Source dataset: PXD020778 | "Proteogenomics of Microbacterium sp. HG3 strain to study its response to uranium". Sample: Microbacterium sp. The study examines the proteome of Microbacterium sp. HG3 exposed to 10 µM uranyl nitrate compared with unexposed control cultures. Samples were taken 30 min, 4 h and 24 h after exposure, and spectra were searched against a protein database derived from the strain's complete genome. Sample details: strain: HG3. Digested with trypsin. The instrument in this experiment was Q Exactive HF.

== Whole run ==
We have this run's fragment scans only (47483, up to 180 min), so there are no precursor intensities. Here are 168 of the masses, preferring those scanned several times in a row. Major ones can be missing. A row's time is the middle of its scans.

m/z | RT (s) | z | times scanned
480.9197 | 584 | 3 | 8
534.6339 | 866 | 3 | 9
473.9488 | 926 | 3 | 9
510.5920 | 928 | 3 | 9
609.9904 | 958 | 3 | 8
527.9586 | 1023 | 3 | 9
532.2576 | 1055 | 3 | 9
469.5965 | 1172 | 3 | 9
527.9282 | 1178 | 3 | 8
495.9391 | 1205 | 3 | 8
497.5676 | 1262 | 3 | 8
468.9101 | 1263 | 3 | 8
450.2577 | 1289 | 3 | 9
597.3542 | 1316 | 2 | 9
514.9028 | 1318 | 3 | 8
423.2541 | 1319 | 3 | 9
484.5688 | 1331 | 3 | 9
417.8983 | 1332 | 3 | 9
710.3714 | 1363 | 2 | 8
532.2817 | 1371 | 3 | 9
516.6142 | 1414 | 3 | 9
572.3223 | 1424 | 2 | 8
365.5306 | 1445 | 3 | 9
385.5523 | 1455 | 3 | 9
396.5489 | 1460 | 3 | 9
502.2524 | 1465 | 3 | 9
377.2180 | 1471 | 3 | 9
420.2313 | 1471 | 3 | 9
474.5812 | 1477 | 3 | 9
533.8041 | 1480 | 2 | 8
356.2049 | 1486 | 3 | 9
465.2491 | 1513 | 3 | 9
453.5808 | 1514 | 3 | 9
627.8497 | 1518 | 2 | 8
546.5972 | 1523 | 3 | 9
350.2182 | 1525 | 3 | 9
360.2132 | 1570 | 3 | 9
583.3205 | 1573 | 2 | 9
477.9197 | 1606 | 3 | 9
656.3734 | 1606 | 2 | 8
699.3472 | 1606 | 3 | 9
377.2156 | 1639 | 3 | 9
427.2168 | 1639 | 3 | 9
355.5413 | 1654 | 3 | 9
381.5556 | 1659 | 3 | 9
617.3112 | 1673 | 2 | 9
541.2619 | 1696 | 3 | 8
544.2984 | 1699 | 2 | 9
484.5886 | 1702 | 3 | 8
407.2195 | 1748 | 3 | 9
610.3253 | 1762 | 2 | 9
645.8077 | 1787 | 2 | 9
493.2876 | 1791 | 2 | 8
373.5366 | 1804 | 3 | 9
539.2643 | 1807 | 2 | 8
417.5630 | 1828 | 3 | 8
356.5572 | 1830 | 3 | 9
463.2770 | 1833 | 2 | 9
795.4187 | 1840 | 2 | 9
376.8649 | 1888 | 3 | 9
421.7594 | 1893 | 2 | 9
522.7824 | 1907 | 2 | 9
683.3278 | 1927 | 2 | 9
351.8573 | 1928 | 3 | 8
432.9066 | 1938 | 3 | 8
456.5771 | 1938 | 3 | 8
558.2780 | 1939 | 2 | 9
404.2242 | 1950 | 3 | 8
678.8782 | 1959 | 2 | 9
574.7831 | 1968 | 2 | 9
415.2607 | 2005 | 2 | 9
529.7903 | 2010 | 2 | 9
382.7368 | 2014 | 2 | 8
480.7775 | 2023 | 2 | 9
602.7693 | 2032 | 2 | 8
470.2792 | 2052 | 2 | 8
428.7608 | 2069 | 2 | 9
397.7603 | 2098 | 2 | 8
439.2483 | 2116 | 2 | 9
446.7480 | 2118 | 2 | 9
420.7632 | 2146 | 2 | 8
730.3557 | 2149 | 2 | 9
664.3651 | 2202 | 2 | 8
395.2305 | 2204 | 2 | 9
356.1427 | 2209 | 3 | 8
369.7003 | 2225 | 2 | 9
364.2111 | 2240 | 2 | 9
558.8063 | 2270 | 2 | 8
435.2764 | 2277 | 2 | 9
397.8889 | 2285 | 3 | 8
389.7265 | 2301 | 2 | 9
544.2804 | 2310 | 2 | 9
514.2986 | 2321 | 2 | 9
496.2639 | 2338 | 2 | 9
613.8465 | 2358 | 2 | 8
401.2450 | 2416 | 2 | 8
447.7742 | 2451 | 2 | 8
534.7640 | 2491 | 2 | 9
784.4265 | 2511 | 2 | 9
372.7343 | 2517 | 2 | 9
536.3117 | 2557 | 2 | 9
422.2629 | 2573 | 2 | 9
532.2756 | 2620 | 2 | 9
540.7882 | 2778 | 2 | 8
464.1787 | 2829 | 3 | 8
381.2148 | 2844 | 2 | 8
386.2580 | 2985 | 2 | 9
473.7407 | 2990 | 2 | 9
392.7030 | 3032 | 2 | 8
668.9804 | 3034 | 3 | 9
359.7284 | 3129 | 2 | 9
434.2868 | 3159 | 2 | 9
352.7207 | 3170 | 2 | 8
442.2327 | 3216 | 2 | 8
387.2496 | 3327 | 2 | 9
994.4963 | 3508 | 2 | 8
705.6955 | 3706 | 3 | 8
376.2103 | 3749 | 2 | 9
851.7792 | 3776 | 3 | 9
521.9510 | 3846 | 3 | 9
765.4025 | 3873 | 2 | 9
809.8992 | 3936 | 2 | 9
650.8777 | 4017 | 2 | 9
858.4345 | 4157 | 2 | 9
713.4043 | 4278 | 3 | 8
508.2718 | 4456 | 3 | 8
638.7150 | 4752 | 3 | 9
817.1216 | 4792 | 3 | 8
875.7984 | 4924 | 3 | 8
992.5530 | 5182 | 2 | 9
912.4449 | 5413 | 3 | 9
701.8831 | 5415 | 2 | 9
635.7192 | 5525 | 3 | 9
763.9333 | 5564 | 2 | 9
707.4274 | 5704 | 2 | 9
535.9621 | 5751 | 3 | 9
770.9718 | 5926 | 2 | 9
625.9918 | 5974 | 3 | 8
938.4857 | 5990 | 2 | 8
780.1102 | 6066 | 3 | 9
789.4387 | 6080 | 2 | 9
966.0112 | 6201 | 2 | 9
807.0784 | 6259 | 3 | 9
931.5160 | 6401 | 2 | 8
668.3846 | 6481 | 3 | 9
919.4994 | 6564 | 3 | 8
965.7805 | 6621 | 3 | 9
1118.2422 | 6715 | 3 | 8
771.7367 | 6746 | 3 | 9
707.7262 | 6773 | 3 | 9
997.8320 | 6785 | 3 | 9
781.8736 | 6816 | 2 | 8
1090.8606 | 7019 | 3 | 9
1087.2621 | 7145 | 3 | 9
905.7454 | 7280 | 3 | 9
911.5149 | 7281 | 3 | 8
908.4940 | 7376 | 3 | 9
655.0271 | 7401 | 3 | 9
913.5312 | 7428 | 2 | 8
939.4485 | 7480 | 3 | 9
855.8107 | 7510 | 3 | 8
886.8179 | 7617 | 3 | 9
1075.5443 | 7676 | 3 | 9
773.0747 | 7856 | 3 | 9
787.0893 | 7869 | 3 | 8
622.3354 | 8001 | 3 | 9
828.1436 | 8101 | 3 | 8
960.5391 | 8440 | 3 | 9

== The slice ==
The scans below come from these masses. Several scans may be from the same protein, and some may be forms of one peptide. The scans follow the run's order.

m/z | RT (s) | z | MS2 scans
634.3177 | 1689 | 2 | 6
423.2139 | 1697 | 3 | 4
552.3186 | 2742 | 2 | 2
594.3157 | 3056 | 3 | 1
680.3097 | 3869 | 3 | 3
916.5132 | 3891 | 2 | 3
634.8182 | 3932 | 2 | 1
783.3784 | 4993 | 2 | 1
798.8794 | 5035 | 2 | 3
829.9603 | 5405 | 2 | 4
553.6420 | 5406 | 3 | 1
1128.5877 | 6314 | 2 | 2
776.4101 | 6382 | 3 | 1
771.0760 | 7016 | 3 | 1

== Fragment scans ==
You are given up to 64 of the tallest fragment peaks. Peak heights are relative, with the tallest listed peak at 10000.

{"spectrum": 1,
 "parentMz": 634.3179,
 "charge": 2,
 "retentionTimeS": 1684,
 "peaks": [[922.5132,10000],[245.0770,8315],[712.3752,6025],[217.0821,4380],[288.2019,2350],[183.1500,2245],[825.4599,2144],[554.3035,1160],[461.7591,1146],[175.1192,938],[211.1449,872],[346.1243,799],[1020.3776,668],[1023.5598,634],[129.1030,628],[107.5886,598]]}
Fragment annotation: {"175.12": "y1 +R", "288.20": "y2 +L", "554.30": "y4 +HE", "712.38": "y6 +SA", "825.46": "y7 +L", "922.51": "y8 +P", "461.76": "y8++", "1023.56": "y9 +T", "245.08": "b2 +DE", "346.12": "b3 +T", "217.08": "a2", "183.15": "int(PL-CO)", "211.14": "int(PL)"}
Interpretation: DETPLSAHELR
Est. probability: 0.99
From: Isoleucine--tRNA ligase (ileS, A0ACD4BAE7, Microbacterium maritypicum)

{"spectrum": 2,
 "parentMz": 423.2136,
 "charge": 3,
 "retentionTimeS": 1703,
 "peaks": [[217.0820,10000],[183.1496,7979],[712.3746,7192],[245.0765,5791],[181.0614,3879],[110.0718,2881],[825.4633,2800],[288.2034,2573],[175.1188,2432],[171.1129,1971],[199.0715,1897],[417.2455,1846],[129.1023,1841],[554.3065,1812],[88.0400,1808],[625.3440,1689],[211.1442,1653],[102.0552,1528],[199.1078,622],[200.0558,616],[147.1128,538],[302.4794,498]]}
Same neutral mass as scan 1, in a different charge state and at about the same time. Recurring here: scan 1's b2, y1, y2, y4, y6 and y7.
Fragment annotation: {"175.12": "y1 +R", "288.20": "y2 +L", "417.25": "y3 +E", "554.31": "y4 +H", "625.34": "y5 +A", "712.37": "y6 +S", "825.46": "y7 +L", "245.08": "b2 +DE", "88.04": "a1", "217.08": "a2", "171.11": "int(TP-CO)", "183.15": "int(PL-CO)", "199.11": "int(TP)", "211.14": "int(PL)", "102.06": "E immonium", "110.07": "H immonium"}
Interpretation: DETPLSAHELR
Est. probability: 0.99
From: Isoleucine--tRNA ligase (ileS, A0ACD4BAE7, Microbacterium maritypicum)

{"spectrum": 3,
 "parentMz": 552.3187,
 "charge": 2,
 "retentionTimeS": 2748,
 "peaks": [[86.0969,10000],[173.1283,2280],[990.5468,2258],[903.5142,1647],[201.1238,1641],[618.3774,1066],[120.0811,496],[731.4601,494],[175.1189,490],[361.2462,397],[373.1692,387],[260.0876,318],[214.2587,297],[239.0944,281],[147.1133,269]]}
Fragment annotation: {"147.11": "y1 +K", "361.25": "y3 +TI", "618.38": "y6 +ASV", "731.46": "y7 +I", "903.51": "y9 +GD", "990.55": "y10 +S", "201.12": "b2 +IS", "373.17": "b4 +GD", "173.13": "a2", "260.09": "int(SGD)", "86.10": "L/I immonium"}
Interpretation: ISGDIASVTIK
Est. probability: 0.99
From: Helix-turn-helix domain-containing protein (PWF71_07525, A0AAJ6ARS0, Microbacterium maritypicum)

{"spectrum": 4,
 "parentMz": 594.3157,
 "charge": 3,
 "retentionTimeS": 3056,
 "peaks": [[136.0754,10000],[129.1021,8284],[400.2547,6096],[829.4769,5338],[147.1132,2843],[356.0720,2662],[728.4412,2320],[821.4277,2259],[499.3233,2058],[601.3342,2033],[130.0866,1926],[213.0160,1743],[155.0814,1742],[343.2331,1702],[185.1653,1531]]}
Fragment annotation: {"147.11": "y1 +K", "343.23": "y3 +PV", "400.25": "y4 +G", "499.32": "y5 +V", "728.44": "y7 +TQ", "829.48": "y8 +T", "601.33": "b5", "821.43": "b7 +YG", "129.10": "y1-H2O", "130.09": "y1-NH3", "155.08": "int(GP)", "136.08": "Y immonium"}
Interpretation: KMVIEYGMTTQVGPVK
Est. probability: 0.99

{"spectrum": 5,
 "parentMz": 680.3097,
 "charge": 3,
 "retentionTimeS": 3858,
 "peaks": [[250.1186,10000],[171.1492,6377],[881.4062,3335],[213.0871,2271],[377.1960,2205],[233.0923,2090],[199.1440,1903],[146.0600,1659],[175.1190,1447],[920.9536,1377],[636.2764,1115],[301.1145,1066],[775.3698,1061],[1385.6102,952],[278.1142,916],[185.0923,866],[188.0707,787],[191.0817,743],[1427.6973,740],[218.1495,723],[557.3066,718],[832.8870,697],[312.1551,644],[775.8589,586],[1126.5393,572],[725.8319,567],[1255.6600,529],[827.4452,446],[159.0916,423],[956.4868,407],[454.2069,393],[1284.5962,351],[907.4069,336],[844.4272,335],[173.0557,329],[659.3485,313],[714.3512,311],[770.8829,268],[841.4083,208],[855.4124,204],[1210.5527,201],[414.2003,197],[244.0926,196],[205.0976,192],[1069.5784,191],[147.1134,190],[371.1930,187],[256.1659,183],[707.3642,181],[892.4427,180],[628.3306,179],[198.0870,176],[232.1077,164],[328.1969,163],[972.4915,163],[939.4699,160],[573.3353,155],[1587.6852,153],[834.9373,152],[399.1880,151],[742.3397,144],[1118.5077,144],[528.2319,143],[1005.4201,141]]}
Fragment annotation: {"175.12": "y1 +R", "377.20": "y3 +AM", "636.28": "y6 +GSD", "907.41": "y8 +RD", "454.21": "y8++", "725.83": "y13++", "775.37": "y14++ +V", "832.89": "y15++ +D", "881.41": "y16++ +P", "278.11": "b2 +NY", "250.12": "a2", "173.06": "int(DG)", "185.09": "int(PD-CO)", "213.09": "int(PD)", "312.16": "int(PDV)", "399.19": "int(PDVS)", "528.23": "int(PDVSE)"}
Interpretation: NYPDVSEVLDRDGSDAMR
Est. probability: 0.90
From: Isoleucine--tRNA ligase (ileS, A0ACD4BAE7, Microbacterium maritypicum)
Probably mixed in: VVGDQLGDWLERNPNQAK/3 at m/z 680.35, with y1 147.11, b2 199.14, y2 218.15, b3 256.17, b4 371.19, y5 557.31, y7 827.45, y8 956.49, y9 1069.58, y10 1255.66, y12 1427.70

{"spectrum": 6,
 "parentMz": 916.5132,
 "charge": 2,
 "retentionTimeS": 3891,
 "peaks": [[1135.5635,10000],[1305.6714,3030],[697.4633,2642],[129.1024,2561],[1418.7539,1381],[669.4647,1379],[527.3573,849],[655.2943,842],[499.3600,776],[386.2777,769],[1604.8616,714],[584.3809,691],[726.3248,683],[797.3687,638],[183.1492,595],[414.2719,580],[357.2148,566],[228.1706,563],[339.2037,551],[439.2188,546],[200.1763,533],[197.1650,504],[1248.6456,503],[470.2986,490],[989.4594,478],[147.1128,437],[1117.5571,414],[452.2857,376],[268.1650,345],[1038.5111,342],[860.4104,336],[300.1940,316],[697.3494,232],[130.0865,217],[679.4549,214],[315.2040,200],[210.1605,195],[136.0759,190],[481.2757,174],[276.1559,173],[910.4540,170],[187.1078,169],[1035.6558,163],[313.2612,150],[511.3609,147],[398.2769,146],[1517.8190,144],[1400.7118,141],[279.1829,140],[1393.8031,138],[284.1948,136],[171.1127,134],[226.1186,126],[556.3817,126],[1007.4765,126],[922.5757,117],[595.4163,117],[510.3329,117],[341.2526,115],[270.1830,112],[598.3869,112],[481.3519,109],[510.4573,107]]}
Fragment annotation: {"147.11": "y1 +K", "276.16": "y2 +E", "439.22": "y3 +Y", "655.29": "y5 +SE", "726.32": "y6 +A", "797.37": "y7 +A", "910.45": "y8 +L", "1038.51": "y10 +GA", "1135.56": "y11 +P", "1248.65": "y12 +L", "1305.67": "y13 +G", "1418.75": "y14 +I", "1517.82": "y15 +V", "1604.86": "y16 +S", "228.17": "b2 +KV", "315.20": "b3 +S", "414.27": "b4 +V", "527.36": "b5 +I", "584.38": "b6 +G", "697.46": "b7 +L", "922.58": "b10 +PGA", "1035.66": "b11 +L", "1393.80": "b15", "129.10": "y1-H2O", "130.09": "y1-NH3", "1117.56": "y11-H2O", "210.16": "b2-H2O", "510.33": "b5-NH3", "679.45": "b7-H2O", "200.18": "a2", "386.28": "a4", "499.36": "a5", "556.38": "a6", "669.46": "a7", "171.11": "int(IG)", "187.11": "int(VS)", "226.12": "int(PGA)", "268.17": "int(GLP)", "270.18": "int(VIG)", "284.19": "int(IGL)", "300.19": "int(SVI)", "339.20": "int(LPGA)", "357.21": "int(SVIG)", "481.28": "int(PGALAA)", "136.08": "Y immonium"}
Interpretation: KVSVIGLPGALAASEYEK
Est. probability: 0.50
Lower-ranked matches: KVSVIGIPGALAASEYEK (0.50)
From: Isocitrate lyase/phosphoenolpyruvate mutase family protein (PWF71_09870, A0AAJ5SH37, Microbacterium maritypicum)

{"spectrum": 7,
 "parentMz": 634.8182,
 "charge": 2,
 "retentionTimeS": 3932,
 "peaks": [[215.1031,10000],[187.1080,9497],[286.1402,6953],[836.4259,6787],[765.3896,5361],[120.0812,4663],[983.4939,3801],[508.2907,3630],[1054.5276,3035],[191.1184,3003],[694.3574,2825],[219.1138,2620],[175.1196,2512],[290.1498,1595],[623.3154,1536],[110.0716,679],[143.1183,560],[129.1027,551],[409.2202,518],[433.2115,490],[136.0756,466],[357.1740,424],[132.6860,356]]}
Fragment annotation: {"175.12": "y1 +R", "409.22": "y3 +YA", "508.29": "y4 +V", "623.32": "y5 +D", "694.36": "y6 +A", "765.39": "y7 +A", "836.43": "y8 +A", "983.49": "y9 +F", "1054.53": "y10 +A", "215.10": "b2 +DV", "286.14": "b3 +A", "433.21": "b4 +F", "187.11": "a2", "191.12": "int(AF-CO)", "219.11": "int(AF)", "290.15": "int(AFA)", "120.08": "F immonium", "136.08": "Y immonium"}
Interpretation: DVAFAAADVYAR
Est. probability: 0.99
From: Helix-turn-helix domain-containing protein (PWF71_07525, A0AAJ6ARS0, Microbacterium maritypicum)

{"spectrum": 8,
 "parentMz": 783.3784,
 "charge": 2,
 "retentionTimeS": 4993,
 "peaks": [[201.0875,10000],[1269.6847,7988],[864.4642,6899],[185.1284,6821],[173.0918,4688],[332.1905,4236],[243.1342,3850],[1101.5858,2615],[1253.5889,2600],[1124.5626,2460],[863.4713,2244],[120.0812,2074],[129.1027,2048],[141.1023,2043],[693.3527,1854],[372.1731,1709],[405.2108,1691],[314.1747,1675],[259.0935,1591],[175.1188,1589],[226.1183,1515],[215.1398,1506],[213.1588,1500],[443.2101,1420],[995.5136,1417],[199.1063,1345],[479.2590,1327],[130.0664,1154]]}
Fragment annotation: {"332.19": "y3 +NAK", "479.26": "y4 +F", "693.35": "y6 +DV", "863.47": "y8 +GI", "201.09": "b2 +AE", "314.17": "b3 +I", "443.21": "b4 +E", "129.10": "y1-H2O", "173.09": "a2", "372.17": "int(EIE)", "120.08": "F immonium"}
Interpretation: AEIEEMGIDVFNAK
Est. probability: 0.99
From: Isoleucine--tRNA ligase (ileS, A0ACD4BAE7, Microbacterium maritypicum)

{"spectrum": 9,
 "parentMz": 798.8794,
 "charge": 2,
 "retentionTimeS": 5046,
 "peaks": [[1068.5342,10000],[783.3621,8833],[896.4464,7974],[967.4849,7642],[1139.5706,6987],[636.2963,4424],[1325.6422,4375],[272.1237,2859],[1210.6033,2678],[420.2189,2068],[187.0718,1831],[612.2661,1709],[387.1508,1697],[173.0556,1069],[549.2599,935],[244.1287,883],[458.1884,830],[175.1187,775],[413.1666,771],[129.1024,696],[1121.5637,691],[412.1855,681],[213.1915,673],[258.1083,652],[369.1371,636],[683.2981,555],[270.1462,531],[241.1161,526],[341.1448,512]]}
Fragment annotation: {"175.12": "y1 +R", "420.22": "y4 +STG", "549.26": "y5 +E", "636.30": "y6 +S", "783.36": "y7 +F", "896.45": "y8 +L", "967.48": "y9 +A", "1068.53": "y10 +T", "1139.57": "y11 +A", "1210.60": "y12 +A", "1325.64": "y13 +D", "173.06": "b2 +DG", "272.12": "b3 +V", "387.15": "b4 +D", "458.19": "b5 +A", "1121.56": "y11-H2O", "369.14": "b4-H2O", "612.27": "b7-H2O", "683.30": "b8-H2O", "244.13": "a3", "187.07": "int(DA)", "258.11": "int(DAA)"}
Interpretation: DGVDAATALFSESTGR
Est. probability: 0.99

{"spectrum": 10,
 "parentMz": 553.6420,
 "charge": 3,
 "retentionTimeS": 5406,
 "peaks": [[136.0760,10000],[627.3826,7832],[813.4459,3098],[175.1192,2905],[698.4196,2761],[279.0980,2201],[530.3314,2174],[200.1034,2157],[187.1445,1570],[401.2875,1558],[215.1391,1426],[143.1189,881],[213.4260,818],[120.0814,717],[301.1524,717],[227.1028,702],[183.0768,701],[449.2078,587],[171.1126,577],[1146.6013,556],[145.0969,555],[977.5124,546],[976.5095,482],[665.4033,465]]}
Fragment annotation: {"175.12": "y1 +R", "401.29": "y3 +IL", "530.33": "y4 +E", "627.38": "y5 +P", "698.42": "y6 +A", "813.45": "y7 +D", "976.51": "y8 +Y", "200.10": "b2 +AQ", "301.15": "b3 +T", "183.08": "b2-NH3", "665.40": "b7-H2O", "143.12": "int(GL-CO)", "171.11": "int(GL)", "187.14": "int(TL-CO)", "215.14": "int(TL)", "227.10": "int(PE)", "279.10": "int(YD)", "136.08": "Y immonium", "977.51": "y8 isotope"}
Interpretation: AQTLVGLYDAPEILR
Est. probability: 0.99
From: Isocitrate lyase/phosphoenolpyruvate mutase family protein (PWF71_09870, A0AAJ5SH37, Microbacterium maritypicum)

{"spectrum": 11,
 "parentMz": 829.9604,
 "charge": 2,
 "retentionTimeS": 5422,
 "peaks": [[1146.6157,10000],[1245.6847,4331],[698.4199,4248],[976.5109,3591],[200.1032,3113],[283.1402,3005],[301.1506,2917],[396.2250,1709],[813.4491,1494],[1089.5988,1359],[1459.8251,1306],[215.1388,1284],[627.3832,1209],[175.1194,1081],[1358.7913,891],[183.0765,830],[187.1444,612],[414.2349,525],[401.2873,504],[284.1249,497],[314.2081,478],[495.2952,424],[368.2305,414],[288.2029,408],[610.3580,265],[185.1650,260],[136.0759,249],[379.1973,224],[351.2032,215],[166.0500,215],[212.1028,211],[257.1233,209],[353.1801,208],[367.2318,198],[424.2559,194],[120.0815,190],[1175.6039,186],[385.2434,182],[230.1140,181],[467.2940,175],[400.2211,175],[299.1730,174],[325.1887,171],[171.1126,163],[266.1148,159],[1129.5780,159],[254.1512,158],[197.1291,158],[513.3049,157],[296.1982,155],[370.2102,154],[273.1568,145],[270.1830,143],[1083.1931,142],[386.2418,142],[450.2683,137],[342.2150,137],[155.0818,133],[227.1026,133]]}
Same neutral mass as scan 10, at another charge and at about the same time. Shared peaks include that scan's b2, b3, y1, y3, y5, y6, y7 and y8.
Fragment annotation: {"175.12": "y1 +R", "288.20": "y2 +L", "401.29": "y3 +I", "627.38": "y5 +PE", "698.42": "y6 +A", "813.45": "y7 +D", "976.51": "y8 +Y", "1089.60": "y9 +L", "1146.62": "y10 +G", "1245.68": "y11 +V", "1459.83": "y13 +TL", "200.10": "b2 +AQ", "301.15": "b3 +T", "414.23": "b4 +L", "513.30": "b5 +V", "610.36": "y5-NH3", "183.08": "b2-NH3", "283.14": "b3-H2O", "284.12": "b3-NH3", "396.23": "b4-H2O", "495.30": "b5-H2O", "273.16": "a3", "386.24": "a4", "171.11": "int(GL)", "187.14": "int(TL-CO)", "197.13": "int(TL-H2O)", "212.10": "int(QT-H2O)", "215.14": "int(TL)", "227.10": "int(PE)", "230.11": "int(QT)", "270.18": "int(LVG)", "296.20": "int(TLV-H2O)", "314.21": "int(TLV)", "136.08": "Y immonium"}
Interpretation: AQTLVGLYDAPEILR
Est. probability: 0.99
From: Isocitrate lyase/phosphoenolpyruvate mutase family protein (PWF71_09870, A0AAJ5SH37, Microbacterium maritypicum)

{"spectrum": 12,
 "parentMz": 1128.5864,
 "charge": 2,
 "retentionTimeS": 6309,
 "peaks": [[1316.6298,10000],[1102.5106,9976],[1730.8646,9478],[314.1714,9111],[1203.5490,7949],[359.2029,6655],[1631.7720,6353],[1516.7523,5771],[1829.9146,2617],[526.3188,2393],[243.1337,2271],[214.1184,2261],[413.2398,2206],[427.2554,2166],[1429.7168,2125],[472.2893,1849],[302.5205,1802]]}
Fragment annotation: {"359.20": "y3 +PSR", "472.29": "y4 +L", "1102.51": "y10", "1203.55": "y11 +T", "1316.63": "y12 +L", "1429.72": "y13 +I", "1516.75": "y14 +S", "1631.77": "y15 +D", "1730.86": "y16 +V", "1829.91": "y17 +V", "243.13": "b2 +LE", "314.17": "b3 +A", "427.26": "b4 +L", "526.32": "b5 +V", "413.24": "int(EALV)"}
Interpretation: LEALVVDSILTGEADEELPSR
Est. probability: 0.99
From: Helix-turn-helix domain-containing protein (PWF71_07525, A0AAJ6ARS0, Microbacterium maritypicum)

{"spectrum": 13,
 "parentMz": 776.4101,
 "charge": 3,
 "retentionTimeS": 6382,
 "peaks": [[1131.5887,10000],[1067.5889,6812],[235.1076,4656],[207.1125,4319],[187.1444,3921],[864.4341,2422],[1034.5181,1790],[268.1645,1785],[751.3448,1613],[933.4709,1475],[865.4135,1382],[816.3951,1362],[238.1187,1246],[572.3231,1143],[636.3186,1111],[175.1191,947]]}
Fragment annotation: {"175.12": "y1 +R", "636.32": "y5", "751.34": "y6 +D", "864.43": "y7 +L", "1034.52": "y9 +GI", "1131.59": "y10 +P", "235.11": "b2 +AY", "933.47": "b10", "1067.59": "y10-CH4SO", "816.40": "b9-H2O", "207.11": "a2", "268.16": "int(IPG)"}
Interpretation: AYLDAGATAVFIPGILDM[Oxidation]NVTR isolated at M+3
Est. probability: 0.90
From: Isocitrate lyase/phosphoenolpyruvate mutase family protein (PWF71_09870, A0AAJ5SH37, Microbacterium maritypicum)

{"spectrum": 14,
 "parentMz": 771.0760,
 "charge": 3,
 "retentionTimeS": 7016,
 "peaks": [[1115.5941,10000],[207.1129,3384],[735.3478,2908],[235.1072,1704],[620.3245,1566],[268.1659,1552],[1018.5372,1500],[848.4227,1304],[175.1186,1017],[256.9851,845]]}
Fragment annotation: {"175.12": "y1 +R", "620.32": "y5", "735.35": "y6 +D", "848.42": "y7 +L", "1018.54": "y9 +GI", "1115.59": "y10 +P", "235.11": "b2 +AY", "207.11": "a2", "268.17": "int(IPG)"}
Interpretation: AYLDAGATAVFIPGILDMNVTR isolated at M+3
Est. probability: 0.90
From: Isocitrate lyase/phosphoenolpyruvate mutase family protein (PWF71_09870, A0AAJ5SH37, Microbacterium maritypicum)

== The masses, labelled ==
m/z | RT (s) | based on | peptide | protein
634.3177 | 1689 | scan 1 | DETPLSAHELR | ileS
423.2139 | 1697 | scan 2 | DETPLSAHELR | ileS
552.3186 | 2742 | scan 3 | ISGDIASVTIK | Helix-turn-helix domain-containing protein (A0AAJ6ARS0)
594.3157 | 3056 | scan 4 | KMVIEYGMTTQVGPVK | -
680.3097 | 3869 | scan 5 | NYPDVSEVLDRDGSDAMR | ileS
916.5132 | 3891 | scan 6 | KVSVIGLPGALAASEYEK (I or L uncertain) | Isocitrate lyase/phosphoenolpyruvate mutase family protein (A0AAJ5SH37)
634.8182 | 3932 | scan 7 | DVAFAAADVYAR | Helix-turn-helix domain-containing protein (A0AAJ6ARS0)
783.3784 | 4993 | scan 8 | AEIEEMGIDVFNAK | ileS
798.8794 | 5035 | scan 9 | DGVDAATALFSESTGR | -
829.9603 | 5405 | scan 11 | AQTLVGLYDAPEILR | Isocitrate lyase/phosphoenolpyruvate mutase family protein (A0AAJ5SH37)
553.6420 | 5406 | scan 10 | AQTLVGLYDAPEILR | Isocitrate lyase/phosphoenolpyruvate mutase family protein (A0AAJ5SH37)
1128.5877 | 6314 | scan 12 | LEALVVDSILTGEADEELPSR | Helix-turn-helix domain-containing protein (A0AAJ6ARS0)
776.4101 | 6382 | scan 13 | AYLDAGATAVFIPGILDM[Oxidation]NVTR isolated at M+3 | Isocitrate lyase/phosphoenolpyruvate mutase family protein (A0AAJ5SH37)
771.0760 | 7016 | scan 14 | AYLDAGATAVFIPGILDMNVTR isolated at M+3 | Isocitrate lyase/phosphoenolpyruvate mutase family protein (A0AAJ5SH37)

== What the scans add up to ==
- Scans 1, 2, 5 and 8: 3 peptides of Isoleucine--tRNA ligase (ileS, A0ACD4BAE7, Microbacterium maritypicum). These scans cover residues 116-129, 195-205 and 662-679 of its 1129 residues.
- Scans 3, 7 and 12: 3 peptides of Helix-turn-helix domain-containing protein (PWF71_07525, A0AAJ6ARS0, Microbacterium maritypicum). These scans cover residues 13-23, 120-131 and 143-163 of its 398 residues.
- Scans 6, 10, 11, 13 and 14: 3 peptides of Isocitrate lyase/phosphoenolpyruvate mutase family protein (PWF71_09870, A0AAJ5SH37, Microbacterium maritypicum). These scans cover residues 7-21, 167-188 and 198-215 of its 256 residues.